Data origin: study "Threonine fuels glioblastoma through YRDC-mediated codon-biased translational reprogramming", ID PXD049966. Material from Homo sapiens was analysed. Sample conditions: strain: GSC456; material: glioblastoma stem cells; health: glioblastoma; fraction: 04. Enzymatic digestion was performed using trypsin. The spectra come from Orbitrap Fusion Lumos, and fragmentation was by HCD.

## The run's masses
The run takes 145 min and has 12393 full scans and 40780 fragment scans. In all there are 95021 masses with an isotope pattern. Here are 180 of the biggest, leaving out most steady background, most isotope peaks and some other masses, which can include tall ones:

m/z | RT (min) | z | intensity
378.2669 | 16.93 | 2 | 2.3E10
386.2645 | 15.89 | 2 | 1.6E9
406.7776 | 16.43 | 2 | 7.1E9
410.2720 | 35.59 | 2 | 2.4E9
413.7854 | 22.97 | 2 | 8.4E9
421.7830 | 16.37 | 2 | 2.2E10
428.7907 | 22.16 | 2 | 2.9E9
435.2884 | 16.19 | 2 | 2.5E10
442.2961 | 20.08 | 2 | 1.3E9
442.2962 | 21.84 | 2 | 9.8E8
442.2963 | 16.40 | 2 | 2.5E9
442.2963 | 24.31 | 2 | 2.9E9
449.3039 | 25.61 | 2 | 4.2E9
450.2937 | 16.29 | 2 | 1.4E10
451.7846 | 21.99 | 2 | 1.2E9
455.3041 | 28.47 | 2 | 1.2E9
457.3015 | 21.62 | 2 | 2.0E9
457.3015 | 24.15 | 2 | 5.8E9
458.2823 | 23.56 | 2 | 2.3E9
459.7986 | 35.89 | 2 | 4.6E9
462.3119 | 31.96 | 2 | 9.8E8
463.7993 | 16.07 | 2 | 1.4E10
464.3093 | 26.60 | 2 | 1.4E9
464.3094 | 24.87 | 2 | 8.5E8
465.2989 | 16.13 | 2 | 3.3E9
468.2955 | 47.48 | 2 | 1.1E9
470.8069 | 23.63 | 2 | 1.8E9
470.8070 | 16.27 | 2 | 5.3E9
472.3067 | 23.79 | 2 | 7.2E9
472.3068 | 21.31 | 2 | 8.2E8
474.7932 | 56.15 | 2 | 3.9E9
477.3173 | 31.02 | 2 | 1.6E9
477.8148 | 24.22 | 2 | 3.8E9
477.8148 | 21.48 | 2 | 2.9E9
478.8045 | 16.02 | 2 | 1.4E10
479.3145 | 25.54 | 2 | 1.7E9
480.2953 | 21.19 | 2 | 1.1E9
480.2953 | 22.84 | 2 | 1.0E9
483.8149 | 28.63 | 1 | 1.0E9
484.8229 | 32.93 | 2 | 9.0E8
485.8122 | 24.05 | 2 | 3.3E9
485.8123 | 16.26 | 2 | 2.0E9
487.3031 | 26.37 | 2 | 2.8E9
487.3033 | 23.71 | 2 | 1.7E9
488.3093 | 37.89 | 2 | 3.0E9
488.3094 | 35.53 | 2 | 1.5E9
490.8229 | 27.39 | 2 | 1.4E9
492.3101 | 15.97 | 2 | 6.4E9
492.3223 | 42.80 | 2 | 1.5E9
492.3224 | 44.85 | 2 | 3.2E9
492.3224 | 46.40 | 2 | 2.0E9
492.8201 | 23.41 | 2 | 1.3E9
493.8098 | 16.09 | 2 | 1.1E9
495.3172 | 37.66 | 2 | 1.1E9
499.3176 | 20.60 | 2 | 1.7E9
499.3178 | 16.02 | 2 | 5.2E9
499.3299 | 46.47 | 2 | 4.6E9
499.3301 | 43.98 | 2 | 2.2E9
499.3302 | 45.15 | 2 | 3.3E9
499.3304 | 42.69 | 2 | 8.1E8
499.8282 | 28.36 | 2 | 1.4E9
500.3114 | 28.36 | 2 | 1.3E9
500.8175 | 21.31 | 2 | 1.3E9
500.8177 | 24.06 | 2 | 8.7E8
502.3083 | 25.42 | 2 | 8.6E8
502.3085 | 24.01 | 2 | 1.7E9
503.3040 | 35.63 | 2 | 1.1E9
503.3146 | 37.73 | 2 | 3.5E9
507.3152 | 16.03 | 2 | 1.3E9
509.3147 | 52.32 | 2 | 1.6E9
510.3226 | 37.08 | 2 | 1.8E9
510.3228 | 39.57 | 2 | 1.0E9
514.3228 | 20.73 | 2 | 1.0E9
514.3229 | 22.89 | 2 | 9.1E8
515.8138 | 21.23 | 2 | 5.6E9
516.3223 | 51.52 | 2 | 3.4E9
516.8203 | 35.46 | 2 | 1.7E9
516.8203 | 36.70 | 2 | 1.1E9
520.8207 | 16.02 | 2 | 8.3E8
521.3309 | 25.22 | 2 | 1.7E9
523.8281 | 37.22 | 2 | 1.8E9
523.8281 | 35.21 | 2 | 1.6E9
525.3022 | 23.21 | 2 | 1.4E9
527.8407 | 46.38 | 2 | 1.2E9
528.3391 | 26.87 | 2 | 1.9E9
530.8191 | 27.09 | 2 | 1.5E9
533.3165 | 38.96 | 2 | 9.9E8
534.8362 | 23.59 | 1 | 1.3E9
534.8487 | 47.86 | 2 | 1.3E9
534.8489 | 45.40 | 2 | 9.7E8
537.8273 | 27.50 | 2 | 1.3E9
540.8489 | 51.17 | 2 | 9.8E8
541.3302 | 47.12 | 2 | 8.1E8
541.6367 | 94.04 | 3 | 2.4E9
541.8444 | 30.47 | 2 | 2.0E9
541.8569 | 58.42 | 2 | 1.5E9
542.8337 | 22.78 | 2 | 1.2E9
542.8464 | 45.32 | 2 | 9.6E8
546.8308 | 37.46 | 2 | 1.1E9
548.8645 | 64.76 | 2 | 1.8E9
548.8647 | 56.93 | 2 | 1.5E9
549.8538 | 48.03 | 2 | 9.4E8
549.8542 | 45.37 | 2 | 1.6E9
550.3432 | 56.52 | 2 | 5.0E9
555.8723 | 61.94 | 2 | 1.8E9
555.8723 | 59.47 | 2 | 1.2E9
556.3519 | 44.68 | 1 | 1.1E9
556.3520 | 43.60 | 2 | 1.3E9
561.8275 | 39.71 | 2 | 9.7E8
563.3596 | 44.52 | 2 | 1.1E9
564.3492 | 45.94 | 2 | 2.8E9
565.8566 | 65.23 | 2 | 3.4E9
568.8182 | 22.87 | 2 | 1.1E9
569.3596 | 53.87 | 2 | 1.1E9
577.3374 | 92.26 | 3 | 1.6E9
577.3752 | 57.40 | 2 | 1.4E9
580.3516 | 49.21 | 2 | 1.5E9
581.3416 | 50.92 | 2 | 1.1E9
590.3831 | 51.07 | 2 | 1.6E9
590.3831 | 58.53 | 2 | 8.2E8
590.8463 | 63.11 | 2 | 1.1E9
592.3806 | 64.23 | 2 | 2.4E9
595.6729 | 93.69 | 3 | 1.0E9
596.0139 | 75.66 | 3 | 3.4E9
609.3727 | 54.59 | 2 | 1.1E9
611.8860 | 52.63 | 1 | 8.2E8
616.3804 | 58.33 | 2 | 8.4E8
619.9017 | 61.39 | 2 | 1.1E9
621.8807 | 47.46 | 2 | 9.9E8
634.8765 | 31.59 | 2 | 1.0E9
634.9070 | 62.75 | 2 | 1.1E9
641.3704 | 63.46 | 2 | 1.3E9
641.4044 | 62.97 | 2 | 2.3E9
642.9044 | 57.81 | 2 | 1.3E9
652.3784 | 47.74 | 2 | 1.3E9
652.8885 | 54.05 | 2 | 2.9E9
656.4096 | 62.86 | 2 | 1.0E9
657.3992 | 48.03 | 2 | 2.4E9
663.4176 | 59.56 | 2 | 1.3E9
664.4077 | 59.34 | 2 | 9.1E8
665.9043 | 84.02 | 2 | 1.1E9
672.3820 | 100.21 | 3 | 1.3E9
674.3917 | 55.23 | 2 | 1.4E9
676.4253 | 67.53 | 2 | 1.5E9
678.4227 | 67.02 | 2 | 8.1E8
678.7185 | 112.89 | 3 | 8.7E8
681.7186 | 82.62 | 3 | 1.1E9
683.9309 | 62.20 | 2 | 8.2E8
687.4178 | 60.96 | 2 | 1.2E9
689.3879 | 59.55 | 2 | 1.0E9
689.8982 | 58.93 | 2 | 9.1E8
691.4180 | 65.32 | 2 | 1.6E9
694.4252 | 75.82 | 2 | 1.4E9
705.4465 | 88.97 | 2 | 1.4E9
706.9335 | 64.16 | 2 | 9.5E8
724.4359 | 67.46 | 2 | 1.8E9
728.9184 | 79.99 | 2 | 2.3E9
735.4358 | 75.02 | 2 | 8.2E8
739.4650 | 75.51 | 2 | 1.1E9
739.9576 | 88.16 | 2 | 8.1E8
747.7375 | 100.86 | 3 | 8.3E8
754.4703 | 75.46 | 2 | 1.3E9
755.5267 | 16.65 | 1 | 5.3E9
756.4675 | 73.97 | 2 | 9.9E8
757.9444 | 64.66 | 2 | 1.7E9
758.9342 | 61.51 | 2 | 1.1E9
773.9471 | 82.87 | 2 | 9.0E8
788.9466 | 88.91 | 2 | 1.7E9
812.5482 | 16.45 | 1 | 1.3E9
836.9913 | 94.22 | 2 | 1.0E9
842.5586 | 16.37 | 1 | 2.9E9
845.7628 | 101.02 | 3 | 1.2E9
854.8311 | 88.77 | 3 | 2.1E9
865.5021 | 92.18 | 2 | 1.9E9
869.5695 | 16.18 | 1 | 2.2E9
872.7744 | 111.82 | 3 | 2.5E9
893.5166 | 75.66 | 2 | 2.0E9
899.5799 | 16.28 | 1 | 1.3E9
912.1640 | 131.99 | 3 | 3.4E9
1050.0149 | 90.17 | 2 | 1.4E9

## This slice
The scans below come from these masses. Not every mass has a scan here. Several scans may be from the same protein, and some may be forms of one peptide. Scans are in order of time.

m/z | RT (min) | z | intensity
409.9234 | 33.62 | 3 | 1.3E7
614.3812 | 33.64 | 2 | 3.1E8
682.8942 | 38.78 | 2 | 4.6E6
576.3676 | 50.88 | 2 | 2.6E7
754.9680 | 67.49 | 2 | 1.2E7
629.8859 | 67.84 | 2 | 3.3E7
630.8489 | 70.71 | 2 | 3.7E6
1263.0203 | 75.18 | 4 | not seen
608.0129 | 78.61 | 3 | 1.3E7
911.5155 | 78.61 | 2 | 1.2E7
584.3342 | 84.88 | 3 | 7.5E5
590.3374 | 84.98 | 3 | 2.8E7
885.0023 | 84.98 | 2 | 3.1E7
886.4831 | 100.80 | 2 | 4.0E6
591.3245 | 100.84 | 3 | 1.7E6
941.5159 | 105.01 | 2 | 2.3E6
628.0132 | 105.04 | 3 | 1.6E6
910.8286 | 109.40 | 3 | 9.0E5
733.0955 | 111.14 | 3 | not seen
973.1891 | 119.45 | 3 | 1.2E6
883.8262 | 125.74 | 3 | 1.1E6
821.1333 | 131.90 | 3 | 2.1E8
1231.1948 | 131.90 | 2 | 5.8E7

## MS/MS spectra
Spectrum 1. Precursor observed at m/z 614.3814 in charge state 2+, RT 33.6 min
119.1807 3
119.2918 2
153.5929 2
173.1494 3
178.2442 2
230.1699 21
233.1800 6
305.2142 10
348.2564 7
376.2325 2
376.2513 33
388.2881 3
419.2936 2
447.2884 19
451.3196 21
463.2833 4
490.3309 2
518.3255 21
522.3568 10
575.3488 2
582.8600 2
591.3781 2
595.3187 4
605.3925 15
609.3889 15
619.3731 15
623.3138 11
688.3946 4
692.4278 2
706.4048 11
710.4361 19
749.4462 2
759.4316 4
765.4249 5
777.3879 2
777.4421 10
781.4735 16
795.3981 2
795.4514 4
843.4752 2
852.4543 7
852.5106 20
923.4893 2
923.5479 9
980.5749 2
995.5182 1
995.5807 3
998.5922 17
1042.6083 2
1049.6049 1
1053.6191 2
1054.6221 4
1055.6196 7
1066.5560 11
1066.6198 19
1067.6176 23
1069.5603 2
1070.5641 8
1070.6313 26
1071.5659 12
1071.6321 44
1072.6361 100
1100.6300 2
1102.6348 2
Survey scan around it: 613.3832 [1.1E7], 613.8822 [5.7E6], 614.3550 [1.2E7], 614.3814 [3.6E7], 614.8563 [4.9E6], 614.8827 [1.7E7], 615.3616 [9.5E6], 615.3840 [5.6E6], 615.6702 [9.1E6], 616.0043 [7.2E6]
Interpreted peaks:
* 451.3196 = y1 +K[TMTpro]
* 522.3568 = y2 +A
* 609.3889 = y3 +S
* 710.4361 = y4 +T
* 781.4735 = y5 +A
* 852.5106 = y6 +A
* 376.2513 = b1 +[TMTpro]-A
* 447.2884 = b2 +A
* 518.3255 = b3 +A
* 619.3731 = b4 +T
* 706.4048 = b5 +S
* 777.4421 = b6 +A
* 591.3781 = y3-18
* 692.4278 = y4-18
* 688.3946 = b5-18
* 759.4316 = b6-18
* 348.2564 = a1
* 419.2936 = a2
* 490.3309 = a3
* 749.4462 = a6
* 305.2142 = tag ion
Suggested sequence: [TMTpro]-AAATSAK[TMTpro], 0.99

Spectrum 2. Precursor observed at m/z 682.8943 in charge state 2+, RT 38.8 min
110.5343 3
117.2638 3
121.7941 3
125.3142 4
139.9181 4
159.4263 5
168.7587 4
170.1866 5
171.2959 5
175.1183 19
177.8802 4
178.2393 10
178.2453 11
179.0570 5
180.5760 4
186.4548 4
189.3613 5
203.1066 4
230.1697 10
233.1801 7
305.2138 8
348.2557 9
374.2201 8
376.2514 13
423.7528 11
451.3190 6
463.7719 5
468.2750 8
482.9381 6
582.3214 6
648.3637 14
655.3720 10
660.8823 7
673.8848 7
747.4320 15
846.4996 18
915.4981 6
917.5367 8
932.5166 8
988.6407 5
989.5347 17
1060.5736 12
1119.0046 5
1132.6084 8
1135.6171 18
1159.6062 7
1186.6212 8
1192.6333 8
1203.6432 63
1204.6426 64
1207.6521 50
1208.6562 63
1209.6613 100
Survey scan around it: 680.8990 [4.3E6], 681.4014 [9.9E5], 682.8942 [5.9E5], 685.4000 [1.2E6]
Interpreted peaks:
* 175.1183 = y1 +R
* 932.5166 = y9
* 989.5347 = y10 +G
* 376.2514 = b1 +[TMTpro]-A
* 648.3637 = b4 +GSQ
* 747.4320 = b5 +V
* 846.4996 = b6 +V
* 917.5367 = b7 +A
* 348.2557 = a1
* 673.8848 = p-18^2
* 305.2138 = tag ion
Suggested sequence: [TMTpro]-AGSQVVATTAR, 0.99

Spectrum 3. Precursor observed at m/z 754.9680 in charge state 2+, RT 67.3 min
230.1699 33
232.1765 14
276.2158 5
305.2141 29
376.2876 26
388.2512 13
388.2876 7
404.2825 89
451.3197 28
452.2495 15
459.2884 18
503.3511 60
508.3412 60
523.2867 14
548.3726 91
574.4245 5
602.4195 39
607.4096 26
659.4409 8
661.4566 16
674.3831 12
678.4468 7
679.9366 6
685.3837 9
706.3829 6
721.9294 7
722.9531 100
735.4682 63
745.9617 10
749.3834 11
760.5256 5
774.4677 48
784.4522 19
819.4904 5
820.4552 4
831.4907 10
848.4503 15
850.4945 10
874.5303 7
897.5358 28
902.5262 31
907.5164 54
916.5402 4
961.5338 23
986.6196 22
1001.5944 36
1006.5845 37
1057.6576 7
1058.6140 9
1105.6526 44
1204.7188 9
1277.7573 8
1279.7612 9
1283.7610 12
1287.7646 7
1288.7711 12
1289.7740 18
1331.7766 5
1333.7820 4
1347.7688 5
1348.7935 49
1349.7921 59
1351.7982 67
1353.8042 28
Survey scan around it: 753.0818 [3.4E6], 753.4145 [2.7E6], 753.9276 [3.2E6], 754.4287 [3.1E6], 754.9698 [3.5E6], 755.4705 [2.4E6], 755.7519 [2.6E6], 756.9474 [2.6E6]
Interpreted peaks:
* 451.3197 = y1 +K[TMTpro]
* 508.3412 = y2 +G
* 607.4096 = y3 +V
* 678.4468 = y4 +A
* 735.4682 = y5 +G
* 850.4945 = y6 +D
* 907.5164 = y7 +G
* 1006.5845 = y8 +V
* 1105.6526 = y9 +V
* 404.2825 = b1 +[TMTpro]-V
* 503.3511 = b2 +V
* 602.4195 = b3 +V
* 659.4409 = b4 +G
* 774.4677 = b5 +D
* 831.4907 = b6 +G
* 902.5262 = b7 +A
* 1001.5944 = b8 +V
* 1058.6140 = b9 +G
* 376.2876 = a1
* 574.4245 = a3
* 874.5303 = a7
* 745.9617 = p-18^2
* 305.2141 = tag ion
Suggested sequence: [TMTpro]-VVVGDGAVGK[TMTpro], 0.99

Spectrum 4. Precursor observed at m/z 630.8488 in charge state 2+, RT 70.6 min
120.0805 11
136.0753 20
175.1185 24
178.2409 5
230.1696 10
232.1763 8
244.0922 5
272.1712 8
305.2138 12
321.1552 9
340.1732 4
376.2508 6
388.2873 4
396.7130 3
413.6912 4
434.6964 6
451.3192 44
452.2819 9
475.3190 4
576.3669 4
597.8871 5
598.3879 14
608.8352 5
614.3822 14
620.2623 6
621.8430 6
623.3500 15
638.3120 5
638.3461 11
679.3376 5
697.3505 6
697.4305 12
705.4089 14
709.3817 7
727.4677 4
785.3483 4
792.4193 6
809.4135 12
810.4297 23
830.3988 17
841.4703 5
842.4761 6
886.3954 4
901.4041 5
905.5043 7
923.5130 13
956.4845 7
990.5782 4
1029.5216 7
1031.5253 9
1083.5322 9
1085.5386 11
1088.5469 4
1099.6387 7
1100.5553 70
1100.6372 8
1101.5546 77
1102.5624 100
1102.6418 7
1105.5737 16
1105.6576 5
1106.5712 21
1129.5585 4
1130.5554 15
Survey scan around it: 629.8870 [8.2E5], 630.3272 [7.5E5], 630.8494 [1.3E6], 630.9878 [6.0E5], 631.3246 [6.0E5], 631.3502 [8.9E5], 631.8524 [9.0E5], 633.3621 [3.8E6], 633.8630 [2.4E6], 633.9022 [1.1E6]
Interpreted peaks:
* 175.1185 = y1 +R
* 623.3500 = y5
* 809.4135 = y7 +GE
* 452.2819 = b1 +[TMTpro]-F
* 638.3461 = b3 +GE
* 709.3817 = b4 +A
* 810.4297 = b5 +T
* 923.5130 = b6 +L
* 321.1552 = y2-17
* 792.4193 = b5-18
* 905.5043 = b6-18
* 621.8430 = p-18^2
* 120.0805 = immonium F
* 136.0753 = immonium Y
* 305.2138 = tag ion
Suggested sequence: [TMTpro]-FGEATLYR, 0.99

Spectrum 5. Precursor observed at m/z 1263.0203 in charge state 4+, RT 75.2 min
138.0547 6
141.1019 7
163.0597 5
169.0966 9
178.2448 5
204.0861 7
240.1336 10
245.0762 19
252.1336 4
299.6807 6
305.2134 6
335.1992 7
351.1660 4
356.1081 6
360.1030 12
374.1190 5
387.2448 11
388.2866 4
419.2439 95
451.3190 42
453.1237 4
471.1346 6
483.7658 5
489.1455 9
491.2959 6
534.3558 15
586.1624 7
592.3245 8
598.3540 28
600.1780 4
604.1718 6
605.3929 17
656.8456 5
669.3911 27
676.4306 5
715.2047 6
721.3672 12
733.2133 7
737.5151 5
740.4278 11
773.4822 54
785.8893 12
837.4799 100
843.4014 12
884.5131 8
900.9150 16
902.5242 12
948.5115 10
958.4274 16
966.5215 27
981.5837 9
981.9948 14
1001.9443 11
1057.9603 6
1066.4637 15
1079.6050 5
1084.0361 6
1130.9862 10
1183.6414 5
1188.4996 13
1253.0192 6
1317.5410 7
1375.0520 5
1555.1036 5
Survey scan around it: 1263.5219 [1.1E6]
Interpreted peaks:
* 451.3190 = y1 +K[TMTpro]
* 598.3540 = y2 +M[Oxidation]
* 299.6807 = y2^2
* 669.3911 = y3 +A
* 335.1992 = y3^2
* 740.4278 = y4 +A
* 837.4799 = y5 +P
* 419.2439 = y5^2
* 966.5215 = y6 +E
* 483.7658 = y6^2
* 1079.6050 = y7 +I
* 737.5151 = b1 +[TMTpro]-K[TMTpro]
* 981.5837 = b3 +ED
* 491.2959 = b3^2
* 1183.6414 = b5 +SD
* 592.3245 = b5^2
* 656.8456 = b6^2 +E
* 721.3672 = b7^2 +E
* 785.8893 = b8^2 +E
* 843.4014 = b9^2 +D
* 900.9150 = b10^2 +D
* 958.4274 = b11^2 +D
* 1001.9443 = b12^2 +S
* 1066.4637 = b13^2 +E
* 1130.9862 = b14^2 +E
* 1188.4996 = b15^2 +D
* 1253.0192 = b16^2 +E
* 1317.5410 = b17^2 +E
* 1375.0520 = b18^2 +D
* 534.3558 = y2-64
* 605.3929 = y3-64
* 676.4306 = y4-64
* 773.4822 = y5-64
* 387.2448 = y5-64^2
* 902.5242 = y6-64
* 948.5115 = y6-18
* 1057.9603 = b13-17^2
* 141.1019 = internal-PA-28
* 169.0966 = internal-PA
* 240.1336 = internal-PAA
* 245.0762 = internal-ED
* 356.1081 = internal-DEE-18
* 360.1030 = internal-EDD
* 374.1190 = internal-DEE
* 489.1455 = internal-EEDD
* 305.2134 = tag ion
Suggested sequence: [TMTpro]-K[TMTpro]EDSDEEEDDDSEEDEEDDEDEDEDEDEIEPAAM[Oxidation]K[TMTpro] selected as M+1, 0.99

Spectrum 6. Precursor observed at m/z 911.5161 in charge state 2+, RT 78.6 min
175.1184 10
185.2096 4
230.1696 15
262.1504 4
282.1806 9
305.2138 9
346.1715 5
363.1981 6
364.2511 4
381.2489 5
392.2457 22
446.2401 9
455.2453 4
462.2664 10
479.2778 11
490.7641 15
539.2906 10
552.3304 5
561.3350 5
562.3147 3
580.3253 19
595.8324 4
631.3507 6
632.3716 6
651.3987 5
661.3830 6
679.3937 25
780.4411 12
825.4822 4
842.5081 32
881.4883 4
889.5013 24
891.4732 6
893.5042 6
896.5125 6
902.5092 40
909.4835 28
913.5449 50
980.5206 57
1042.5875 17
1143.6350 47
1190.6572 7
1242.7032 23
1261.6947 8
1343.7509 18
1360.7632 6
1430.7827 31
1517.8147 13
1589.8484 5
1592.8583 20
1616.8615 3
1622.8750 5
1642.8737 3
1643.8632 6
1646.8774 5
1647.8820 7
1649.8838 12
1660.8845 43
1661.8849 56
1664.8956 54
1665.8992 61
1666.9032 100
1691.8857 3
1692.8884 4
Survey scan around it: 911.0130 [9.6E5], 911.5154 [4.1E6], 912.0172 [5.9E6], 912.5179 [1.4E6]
Interpreted peaks:
* 175.1184 = y1 +R
* 262.1504 = y2 +S
* 363.1981 = y3 +T
* 462.2664 = y4 +V
* 561.3350 = y5 +V
* 632.3716 = y6 +A
* 842.5081 = y8 +PI
* 913.5449 = y9 +A
* 1042.5875 = y10 +E
* 1143.6350 = y11 +T
* 1242.7032 = y12 +V
* 1343.7509 = y13 +T
* 1430.7827 = y14 +S
* 392.2457 = b1 +[TMTpro]-S
* 479.2778 = b2 +S
* 580.3253 = b3 +T
* 679.3937 = b4 +V
* 780.4411 = b5 +T
* 909.4835 = b6 +E
* 980.5206 = b7 +A
* 1190.6572 = b9 +PI
* 1261.6947 = b10 +A
* 1360.7632 = b11 +V
* 346.1715 = y3-17
* 825.4822 = y8-17
* 896.5125 = y9-17
* 562.3147 = b3-18
* 661.3830 = b4-18
* 891.4732 = b6-18
* 364.2511 = a1
* 552.3304 = a3
* 651.3987 = a4
* 881.4883 = a6
* 902.5092 = p-18^2
* 282.1806 = internal-API
* 381.2489 = internal-PIAV
* 305.2138 = tag ion
Suggested sequence: [TMTpro]-SSTVTEAPIAVVTSR, 0.99

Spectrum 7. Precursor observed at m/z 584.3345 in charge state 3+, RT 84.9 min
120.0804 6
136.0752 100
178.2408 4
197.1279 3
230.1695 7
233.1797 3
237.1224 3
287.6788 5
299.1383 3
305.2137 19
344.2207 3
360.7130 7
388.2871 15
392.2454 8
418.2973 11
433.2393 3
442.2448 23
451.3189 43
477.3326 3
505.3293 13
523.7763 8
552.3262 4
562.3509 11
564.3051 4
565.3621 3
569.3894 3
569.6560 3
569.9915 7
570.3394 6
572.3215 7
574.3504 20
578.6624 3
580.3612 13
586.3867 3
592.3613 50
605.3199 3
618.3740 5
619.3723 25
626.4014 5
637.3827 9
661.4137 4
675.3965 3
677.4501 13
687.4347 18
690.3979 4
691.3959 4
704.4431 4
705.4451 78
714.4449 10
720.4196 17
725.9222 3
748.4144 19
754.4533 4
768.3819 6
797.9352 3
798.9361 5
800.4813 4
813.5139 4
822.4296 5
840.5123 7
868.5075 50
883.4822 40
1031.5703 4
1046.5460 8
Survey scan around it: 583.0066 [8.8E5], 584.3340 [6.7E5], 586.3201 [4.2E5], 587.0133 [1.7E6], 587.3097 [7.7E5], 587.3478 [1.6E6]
Interpreted peaks: none
Suggested sequence: no reliable match

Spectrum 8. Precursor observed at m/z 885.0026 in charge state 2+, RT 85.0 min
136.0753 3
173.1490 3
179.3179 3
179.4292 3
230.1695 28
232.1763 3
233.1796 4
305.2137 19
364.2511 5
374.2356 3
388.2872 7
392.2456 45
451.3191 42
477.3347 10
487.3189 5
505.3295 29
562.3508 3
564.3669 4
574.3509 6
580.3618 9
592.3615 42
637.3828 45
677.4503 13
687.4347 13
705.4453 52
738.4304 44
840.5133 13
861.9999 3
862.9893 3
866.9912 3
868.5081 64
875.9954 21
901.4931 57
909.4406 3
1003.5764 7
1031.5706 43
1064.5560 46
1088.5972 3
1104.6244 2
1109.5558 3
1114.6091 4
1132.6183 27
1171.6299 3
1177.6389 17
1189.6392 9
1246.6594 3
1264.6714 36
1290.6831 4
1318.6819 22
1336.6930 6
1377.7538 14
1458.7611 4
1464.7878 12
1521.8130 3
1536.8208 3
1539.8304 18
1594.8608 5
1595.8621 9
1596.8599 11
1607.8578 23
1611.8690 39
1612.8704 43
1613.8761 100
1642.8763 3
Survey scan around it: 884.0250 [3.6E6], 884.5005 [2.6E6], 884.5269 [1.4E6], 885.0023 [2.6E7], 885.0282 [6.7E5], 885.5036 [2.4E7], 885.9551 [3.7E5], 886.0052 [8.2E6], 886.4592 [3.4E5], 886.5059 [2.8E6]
Interpreted peaks:
* 451.3191 = y1 +K[TMTpro]
* 580.3618 = y2 +E
* 637.3828 = y3 +G
* 738.4304 = y4 +T
* 901.4931 = y5 +Y
* 1064.5560 = y6 +Y
* 1177.6389 = y7 +L
* 1264.6714 = y8 +S
* 1377.7538 = y9 +I
* 392.2456 = b1 +[TMTpro]-S
* 505.3295 = b2 +I
* 592.3615 = b3 +S
* 705.4453 = b4 +L
* 868.5081 = b5 +Y
* 1031.5706 = b6 +Y
* 1132.6183 = b7 +T
* 1189.6392 = b8 +G
* 1318.6819 = b9 +E
* 562.3508 = y2-18
* 1246.6594 = y8-18
* 487.3189 = b2-18
* 574.3509 = b3-18
* 687.4347 = b4-18
* 1114.6091 = b7-18
* 1171.6299 = b8-18
* 364.2511 = a1
* 477.3347 = a2
* 564.3669 = a3
* 677.4503 = a4
* 840.5133 = a5
* 1003.5764 = a6
* 1104.6244 = a7
* 1290.6831 = a9
* 875.9954 = p-18^2
* 136.0753 = immonium Y
* 305.2137 = tag ion
Suggested sequence: [TMTpro]-SISLYYTGEK[TMTpro], 0.99

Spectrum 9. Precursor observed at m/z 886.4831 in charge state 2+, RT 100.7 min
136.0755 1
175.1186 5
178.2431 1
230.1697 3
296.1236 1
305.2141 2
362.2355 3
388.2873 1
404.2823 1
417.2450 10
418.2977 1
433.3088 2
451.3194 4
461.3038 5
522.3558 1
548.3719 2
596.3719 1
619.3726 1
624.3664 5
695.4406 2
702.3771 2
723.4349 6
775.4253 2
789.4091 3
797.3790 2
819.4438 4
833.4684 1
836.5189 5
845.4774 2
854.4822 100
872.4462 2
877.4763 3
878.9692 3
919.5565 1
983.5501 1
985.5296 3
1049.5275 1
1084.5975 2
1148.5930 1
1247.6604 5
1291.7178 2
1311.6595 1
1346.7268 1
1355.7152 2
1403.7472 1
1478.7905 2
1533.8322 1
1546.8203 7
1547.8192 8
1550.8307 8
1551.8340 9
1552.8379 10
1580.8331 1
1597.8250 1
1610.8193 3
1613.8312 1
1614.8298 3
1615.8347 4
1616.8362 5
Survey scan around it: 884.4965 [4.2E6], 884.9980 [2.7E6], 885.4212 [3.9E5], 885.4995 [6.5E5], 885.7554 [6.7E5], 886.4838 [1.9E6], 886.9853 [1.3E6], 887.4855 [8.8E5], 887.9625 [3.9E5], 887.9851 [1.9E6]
Interpreted peaks:
* 175.1186 = y1 +R
* 417.2450 = y3 +LE
* 702.3771 = y6 +GLD
* 789.4091 = y7 +S
* 1049.5275 = y9 +LM[Oxidation]
* 1148.5930 = y10 +V
* 1311.6595 = y11 +Y
* 362.2355 = b1 +[TMTpro]-G
* 461.3038 = b2 +V
* 624.3664 = b3 +Y
* 723.4349 = b4 +V
* 836.5189 = b5 +L
* 983.5501 = b6 +M[Oxidation]
* 1355.7152 = b10
* 872.4462 = y8-64
* 985.5296 = y9-64
* 1084.5975 = y10-64
* 1247.6604 = y11-64
* 1346.7268 = y12-64
* 919.5565 = b6-64
* 1291.7178 = b10-64
* 433.3088 = a2
* 596.3719 = a3
* 695.4406 = a4
* 854.4822 = p-64^2
* 877.4763 = p-18^2
* 136.0755 = immonium Y
* 305.2141 = tag ion
Suggested sequence: [TMTpro]-GVYVLM[Oxidation]SGLDLER, 0.99

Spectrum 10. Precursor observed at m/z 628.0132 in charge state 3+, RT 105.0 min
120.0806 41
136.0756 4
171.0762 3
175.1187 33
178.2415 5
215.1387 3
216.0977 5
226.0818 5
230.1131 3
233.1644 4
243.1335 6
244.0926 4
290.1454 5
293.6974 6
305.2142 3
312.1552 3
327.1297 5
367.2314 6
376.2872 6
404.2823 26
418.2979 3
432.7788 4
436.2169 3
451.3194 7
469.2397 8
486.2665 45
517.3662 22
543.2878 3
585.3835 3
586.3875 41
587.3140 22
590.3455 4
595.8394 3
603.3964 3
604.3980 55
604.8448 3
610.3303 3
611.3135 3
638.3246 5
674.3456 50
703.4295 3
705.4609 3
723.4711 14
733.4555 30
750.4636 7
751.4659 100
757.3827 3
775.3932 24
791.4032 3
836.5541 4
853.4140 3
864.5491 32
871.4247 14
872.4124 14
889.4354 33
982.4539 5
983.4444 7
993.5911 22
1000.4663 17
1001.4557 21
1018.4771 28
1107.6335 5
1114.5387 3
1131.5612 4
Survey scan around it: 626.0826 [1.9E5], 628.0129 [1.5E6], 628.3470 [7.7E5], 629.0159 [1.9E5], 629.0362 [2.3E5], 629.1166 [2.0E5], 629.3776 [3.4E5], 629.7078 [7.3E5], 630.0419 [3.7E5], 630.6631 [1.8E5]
Interpreted peaks:
* 175.1187 = y1 +R
* 290.1454 = y2 +D
* 486.2665 = y4 +PV
* 587.3140 = y5 +T
* 674.3456 = y6 +S
* 775.3932 = y7 +T
* 889.4354 = y8 +N
* 1018.4771 = y9 +E
* 1131.5612 = y10 +I
* 404.2823 = b1 +[TMTpro]-V
* 517.3662 = b2 +I
* 604.3980 = b3 +S
* 751.4659 = b4 +F
* 864.5491 = b5 +I
* 993.5911 = b6 +E
* 1107.6335 = b7 +N
* 469.2397 = y4-17
* 757.3827 = y7-18
* 871.4247 = y8-18
* 872.4124 = y8-17
* 436.2169 = y8-18^2
* 1000.4663 = y9-18
* 1001.4557 = y9-17
* 1114.5387 = y10-17
* 586.3875 = b3-18
* 733.4555 = b4-18
* 376.2872 = a1
* 723.4711 = a4
* 836.5541 = a5
* 215.1387 = internal-IE-28
* 216.0977 = internal-NT
* 226.0818 = internal-EN-18
* 243.1335 = internal-IE
* 244.0926 = internal-EN
* 312.1552 = internal-PVD
* 120.0806 = immonium F
* 305.2142 = tag ion
Suggested sequence: [TMTpro]-VISFIENTSTPVDR, 0.99

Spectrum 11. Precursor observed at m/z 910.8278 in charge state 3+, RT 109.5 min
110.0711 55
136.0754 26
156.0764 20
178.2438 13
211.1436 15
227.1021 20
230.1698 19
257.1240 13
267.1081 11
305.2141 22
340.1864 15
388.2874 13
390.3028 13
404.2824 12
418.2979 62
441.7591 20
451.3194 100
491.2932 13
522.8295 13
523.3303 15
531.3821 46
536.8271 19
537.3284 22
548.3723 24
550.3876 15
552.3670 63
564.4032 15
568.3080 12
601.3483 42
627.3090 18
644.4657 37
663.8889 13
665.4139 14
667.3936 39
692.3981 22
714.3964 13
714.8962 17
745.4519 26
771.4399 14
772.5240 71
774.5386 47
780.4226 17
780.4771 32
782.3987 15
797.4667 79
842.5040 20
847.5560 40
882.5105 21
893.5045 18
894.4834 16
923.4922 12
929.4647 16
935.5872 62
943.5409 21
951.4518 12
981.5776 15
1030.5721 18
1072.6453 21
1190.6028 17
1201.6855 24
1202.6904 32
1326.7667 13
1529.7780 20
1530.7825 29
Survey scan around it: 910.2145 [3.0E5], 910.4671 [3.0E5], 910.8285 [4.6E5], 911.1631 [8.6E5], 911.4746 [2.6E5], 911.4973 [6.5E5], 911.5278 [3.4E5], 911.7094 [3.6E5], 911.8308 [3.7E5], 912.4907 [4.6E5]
Interpreted peaks:
* 451.3194 = y1 +K[TMTpro]
* 552.3670 = y2 +T
* 667.3936 = y3 +D
* 780.4771 = y4 +L
* 943.5409 = y5 +Y
* 1030.5721 = y6 +S
* 1190.6028 = y7 +C[Carbamidomethyl]
* 1529.7780 = y10 +PEL
* 418.2979 = b1 +[TMTpro]-L
* 531.3821 = b2 +L
* 644.4657 = b3 +I
* 772.5240 = b4 +Q
* 935.5872 = b5 +Y
* 1072.6453 = b6 +H
* 536.8271 = b6^2
* 1201.6855 = b7 +E
* 601.3483 = b7^2
* 714.3964 = b9^2 +PE
* 390.3028 = a1
* 227.1021 = internal-EP
* 267.1081 = internal-HE
* 340.1864 = internal-PEL
* 110.0711 = immonium H
* 136.0754 = immonium Y
* 305.2141 = tag ion
* 537.3284 = b6^2+i
* 714.8962 = b9^2+i
* 1202.6904 = b7+i
* 1530.7825 = y10+i
Suggested sequence: [TMTpro]-LLIQYHEPELC[Carbamidomethyl]SYLDTK[TMTpro], 0.99
Likely interfering peptide: [TMTpro]-NQVVHVPLEAYDSSLPLIK[TMTpro], charge 3, m/z 910.86; its peaks: y2 564.4032, b4 745.4519, y4 774.5386, b5 882.5105, b6 981.5776

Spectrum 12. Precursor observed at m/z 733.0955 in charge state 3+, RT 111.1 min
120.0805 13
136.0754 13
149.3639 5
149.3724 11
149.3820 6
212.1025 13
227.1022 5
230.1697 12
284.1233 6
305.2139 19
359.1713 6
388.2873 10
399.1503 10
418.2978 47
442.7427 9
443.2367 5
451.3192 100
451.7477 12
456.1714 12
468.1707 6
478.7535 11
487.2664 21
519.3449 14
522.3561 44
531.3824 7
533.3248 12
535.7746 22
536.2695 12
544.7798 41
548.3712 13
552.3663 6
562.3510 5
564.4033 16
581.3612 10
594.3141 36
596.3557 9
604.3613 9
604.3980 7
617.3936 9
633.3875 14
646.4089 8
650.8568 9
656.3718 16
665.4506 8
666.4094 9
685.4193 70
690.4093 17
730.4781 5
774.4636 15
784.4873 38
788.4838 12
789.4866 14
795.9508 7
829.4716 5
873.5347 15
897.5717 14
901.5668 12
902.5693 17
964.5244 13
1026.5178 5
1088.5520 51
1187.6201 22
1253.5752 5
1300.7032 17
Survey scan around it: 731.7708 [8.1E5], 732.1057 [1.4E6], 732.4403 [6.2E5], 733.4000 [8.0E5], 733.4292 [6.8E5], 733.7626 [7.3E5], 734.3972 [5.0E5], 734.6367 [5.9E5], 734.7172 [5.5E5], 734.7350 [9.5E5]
Interpreted peaks:
* 451.3192 = y1 +K[TMTpro]
* 522.3561 = y2 +A
* 685.4193 = y3 +Y
* 784.4873 = y4 +V
* 897.5717 = y5 +I
* 418.2978 = b1 +[TMTpro]-I
* 519.3449 = b2 +T
* 633.3875 = b3 +N
* 690.4093 = b4 +G
* 1088.5520 = b8
* 1187.6201 = b9 +V
* 1300.7032 = b10 +L
* 604.3613 = y8-17^2
* 284.1233 = internal-PDA
* 399.1503 = internal-PDAD
* 136.0754 = immonium Y
* 305.2139 = tag ion
Suggested sequence: [TMTpro]-ITNGPDADVLIVYAK[TMTpro], 0.99

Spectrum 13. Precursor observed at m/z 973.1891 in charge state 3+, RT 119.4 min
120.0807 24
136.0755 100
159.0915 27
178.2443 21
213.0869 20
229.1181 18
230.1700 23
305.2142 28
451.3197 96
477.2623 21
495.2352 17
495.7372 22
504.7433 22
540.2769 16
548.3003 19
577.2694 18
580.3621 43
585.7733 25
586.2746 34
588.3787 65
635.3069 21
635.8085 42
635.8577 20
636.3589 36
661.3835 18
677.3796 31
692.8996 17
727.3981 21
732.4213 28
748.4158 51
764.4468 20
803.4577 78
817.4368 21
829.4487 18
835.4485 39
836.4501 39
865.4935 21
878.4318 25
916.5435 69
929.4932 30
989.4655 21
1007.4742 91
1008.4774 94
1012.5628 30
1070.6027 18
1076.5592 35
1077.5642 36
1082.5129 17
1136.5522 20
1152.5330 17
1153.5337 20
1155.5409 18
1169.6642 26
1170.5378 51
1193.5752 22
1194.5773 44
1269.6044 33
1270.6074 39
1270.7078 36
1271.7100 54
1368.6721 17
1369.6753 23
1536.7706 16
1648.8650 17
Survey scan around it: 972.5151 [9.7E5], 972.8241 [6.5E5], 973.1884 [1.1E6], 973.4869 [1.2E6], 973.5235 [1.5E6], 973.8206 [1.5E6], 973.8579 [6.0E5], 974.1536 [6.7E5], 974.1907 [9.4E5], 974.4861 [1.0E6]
Interpreted peaks:
* 451.3197 = y1 +K[TMTpro]
* 588.3787 = y2 +H
* 1270.7078 = y8
* 635.8577 = y8^2
* 477.2623 = b2 +[TMTpro]-GD
* 677.3796 = b4 +SL
* 748.4158 = b5 +A
* 835.4485 = b6 +S
* 1136.5522 = b8 +WD
* 1193.5752 = b9 +G
* 817.4368 = b6-18
* 159.0915 = immonium W
* 305.2142 = tag ion
* 836.4501 = b6+i
* 1271.7100 = y8+i
Suggested sequence: [TMTpro]-GDSLASWDGILDLPEQNTIHK[TMTpro], 0.99

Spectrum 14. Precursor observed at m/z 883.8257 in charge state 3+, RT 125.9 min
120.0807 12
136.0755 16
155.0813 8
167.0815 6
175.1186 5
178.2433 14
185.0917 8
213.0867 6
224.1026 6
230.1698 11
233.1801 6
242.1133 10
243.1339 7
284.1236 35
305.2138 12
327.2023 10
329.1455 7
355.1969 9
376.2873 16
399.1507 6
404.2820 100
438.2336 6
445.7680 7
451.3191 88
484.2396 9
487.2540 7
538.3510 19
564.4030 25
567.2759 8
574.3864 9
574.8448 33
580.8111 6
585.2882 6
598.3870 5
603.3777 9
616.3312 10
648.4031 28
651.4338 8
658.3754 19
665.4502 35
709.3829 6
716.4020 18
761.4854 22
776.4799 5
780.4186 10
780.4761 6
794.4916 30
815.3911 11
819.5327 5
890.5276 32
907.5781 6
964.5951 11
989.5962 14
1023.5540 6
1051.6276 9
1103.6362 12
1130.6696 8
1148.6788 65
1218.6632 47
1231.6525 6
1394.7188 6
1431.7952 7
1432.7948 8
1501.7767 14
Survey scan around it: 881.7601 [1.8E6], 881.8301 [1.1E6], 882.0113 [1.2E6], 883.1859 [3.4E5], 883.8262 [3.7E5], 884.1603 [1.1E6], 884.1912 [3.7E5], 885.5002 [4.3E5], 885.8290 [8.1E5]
Interpreted peaks:
* 451.3191 = y1 +K[TMTpro]
* 564.4030 = y2 +L
* 665.4502 = y3 +T
* 794.4916 = y4 +E
* 907.5781 = y5 +L
* 964.5951 = y6 +G
* 1051.6276 = y7 +S
* 1148.6788 = y8 +P
* 574.8448 = y8^2
* 1431.7952 = y11 +PGE
* 716.4020 = y11^2
* 404.2820 = b1 +[TMTpro]-V
* 648.4031 = b3 +PF
* 761.4854 = b4 +L
* 890.5276 = b5 +E
* 989.5962 = b6 +V
* 1103.6362 = b7 +N
* 1218.6632 = b8 +D
* 1501.7767 = b11 +PGE
* 776.4799 = y4-18
* 1130.6696 = y8-18
* 376.2873 = a1
* 155.0813 = internal-PG
* 167.0815 = internal-PS-18
* 185.0917 = internal-PS
* 213.0867 = internal-DP
* 224.1026 = internal-PSG-18
* 242.1133 = internal-PSG
* 243.1339 = internal-LE
* 284.1236 = internal-PGE
* 329.1455 = internal-VND
* 355.1969 = internal-PSGL
* 399.1507 = internal-DPGE
* 484.2396 = internal-PSGLE
* 487.2540 = internal-PFLE
* 585.2882 = internal-PSGLET
* 120.0807 = immonium F
* 305.2138 = tag ion
* 1432.7948 = y11+i
Suggested sequence: [TMTpro]-VPFLEVNDPGEPSGLETLK[TMTpro], 0.99

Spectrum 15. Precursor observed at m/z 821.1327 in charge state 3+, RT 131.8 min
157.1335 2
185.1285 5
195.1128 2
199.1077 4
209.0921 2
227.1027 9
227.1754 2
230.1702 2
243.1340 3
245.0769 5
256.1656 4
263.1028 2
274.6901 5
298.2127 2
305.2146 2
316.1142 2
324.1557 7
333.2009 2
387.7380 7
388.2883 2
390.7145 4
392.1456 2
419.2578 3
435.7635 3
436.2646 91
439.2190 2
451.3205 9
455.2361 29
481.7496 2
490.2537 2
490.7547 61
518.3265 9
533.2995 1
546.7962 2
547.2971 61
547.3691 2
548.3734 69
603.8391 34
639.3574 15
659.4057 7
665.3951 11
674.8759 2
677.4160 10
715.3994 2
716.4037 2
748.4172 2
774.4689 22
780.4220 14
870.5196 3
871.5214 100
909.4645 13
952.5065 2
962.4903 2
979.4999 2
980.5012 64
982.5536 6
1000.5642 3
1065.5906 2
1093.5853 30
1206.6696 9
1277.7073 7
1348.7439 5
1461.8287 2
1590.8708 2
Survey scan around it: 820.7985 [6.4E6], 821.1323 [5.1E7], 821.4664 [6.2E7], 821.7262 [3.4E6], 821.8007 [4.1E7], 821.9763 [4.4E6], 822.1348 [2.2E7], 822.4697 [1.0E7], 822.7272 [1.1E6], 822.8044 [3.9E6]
Interpreted peaks:
* 451.3205 = y1 +K[TMTpro]
* 548.3734 = y2 +P
* 274.6901 = y2^2
* 677.4160 = y3 +E
* 774.4689 = y4 +P
* 387.7380 = y4^2
* 871.5214 = y5 +P
* 436.2646 = y5^2
* 1000.5642 = y6 +E
* 419.2578 = b1 +[TMTpro]-N
* 518.3265 = b2 +V
* 665.3951 = b3 +F
* 780.4220 = b4 +D
* 909.4645 = b5 +E
* 980.5012 = b6 +A
* 1093.5853 = b7 +I
* 1206.6696 = b8 +L
* 1277.7073 = b9 +A
* 1348.7439 = b10 +A
* 1461.8287 = b11 +L
* 1590.8708 = b12 +E
* 659.4057 = y3-18
* 982.5536 = y6-18
* 962.4903 = b6-18
* 952.5065 = a6
* 1065.5906 = a7
* 157.1335 = internal-AI-28
* 185.1285 = internal-AI
* 195.1128 = internal-PP
* 199.1077 = internal-EP-28
* 209.0921 = internal-EP-18
* 227.1027 = internal-EP
* 227.1754 = internal-IL
* 243.1340 = internal-LE
* 245.0769 = internal-DE
* 256.1656 = internal-LAA
* 263.1028 = internal-FD
* 298.2127 = internal-AIL
* 316.1142 = internal-DEA
* 324.1557 = internal-EPP
* 392.1456 = internal-FDE
* 305.2146 = tag ion
Suggested sequence: [TMTpro]-NVFDEAILAALEPPEPK[TMTpro], 0.99

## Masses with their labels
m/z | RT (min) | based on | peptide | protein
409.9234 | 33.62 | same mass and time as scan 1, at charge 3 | [TMTpro]-AAATSAK[TMTpro] | NCL
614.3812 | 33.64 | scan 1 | [TMTpro]-AAATSAK[TMTpro] | NCL
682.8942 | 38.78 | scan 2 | [TMTpro]-AGSQVVATTAR | FUNDC2
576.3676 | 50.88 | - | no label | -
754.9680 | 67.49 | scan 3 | [TMTpro]-VVVGDGAVGK[TMTpro] | CDC42 (or a close relative)
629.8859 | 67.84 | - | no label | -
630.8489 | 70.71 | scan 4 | [TMTpro]-FGEATLYR | NEK9
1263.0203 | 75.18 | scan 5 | [TMTpro]-K[TMTpro]EDSDEEEDDDSEEDEEDDEDEDEDEDEIEPAAM[Oxidation]K[TMTpro] selected as M+1 | NCL
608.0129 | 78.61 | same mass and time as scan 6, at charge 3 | [TMTpro]-SSTVTEAPIAVVTSR | NEK9
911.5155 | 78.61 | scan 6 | [TMTpro]-SSTVTEAPIAVVTSR | NEK9
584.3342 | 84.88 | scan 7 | no label | -
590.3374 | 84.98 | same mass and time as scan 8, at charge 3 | [TMTpro]-SISLYYTGEK[TMTpro] | NCL
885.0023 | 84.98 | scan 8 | [TMTpro]-SISLYYTGEK[TMTpro] | NCL
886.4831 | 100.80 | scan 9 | [TMTpro]-GVYVLM[Oxidation]SGLDLER | IVD
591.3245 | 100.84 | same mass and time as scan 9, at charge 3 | [TMTpro]-GVYVLM[Oxidation]SGLDLER | IVD
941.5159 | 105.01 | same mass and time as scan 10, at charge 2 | [TMTpro]-VISFIENTSTPVDR | TBC1D23
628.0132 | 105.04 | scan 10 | [TMTpro]-VISFIENTSTPVDR | TBC1D23
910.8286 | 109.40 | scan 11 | [TMTpro]-LLIQYHEPELC[Carbamidomethyl]SYLDTK[TMTpro] | TBC1D23
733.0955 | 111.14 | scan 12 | [TMTpro]-ITNGPDADVLIVYAK[TMTpro] | IVD
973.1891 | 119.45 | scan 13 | [TMTpro]-GDSLASWDGILDLPEQNTIHK[TMTpro] | TBC1D23
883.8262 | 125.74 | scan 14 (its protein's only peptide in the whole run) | [TMTpro]-VPFLEVNDPGEPSGLETLK[TMTpro] | SULT1A3 (rests on one peptide)
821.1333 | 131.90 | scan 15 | [TMTpro]-NVFDEAILAALEPPEPK[TMTpro] | CDC42
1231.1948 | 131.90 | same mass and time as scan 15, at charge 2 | [TMTpro]-NVFDEAILAALEPPEPK[TMTpro] | CDC42

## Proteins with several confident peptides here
- Scans 1, 5 and 8: 3 peptides of Nucleolin (NCL, P19338). These scans cover residues 56-62, 142-176 and 458-467 of its 710 residues.
- Scans 3 and 15: 2 peptides of Cell division control protein 42 homolog (CDC42, P60953). These scans cover residues 7-16 and 167-183 of its 191 residues. 1 of the peptides could also come from a close relative.
- Scans 4 and 6: 2 peptides of Serine/threonine-protein kinase Nek9 (NEK9, Q8TD19). These scans cover residues 63-70 and 331-345 of its 979 residues.
- Scans 9 and 12: 2 peptides of Isovaleryl-CoA dehydrogenase, mitochondrial (IVD, P26440). These scans cover residues 199-213 and 275-287 of its 426 residues.
- Scans 10, 11 and 13: 3 peptides of TBC1 domain family member 23 (TBC1D23, Q9NUY8). These scans cover residues 64-84, 173-189 and 505-518 of its 699 residues.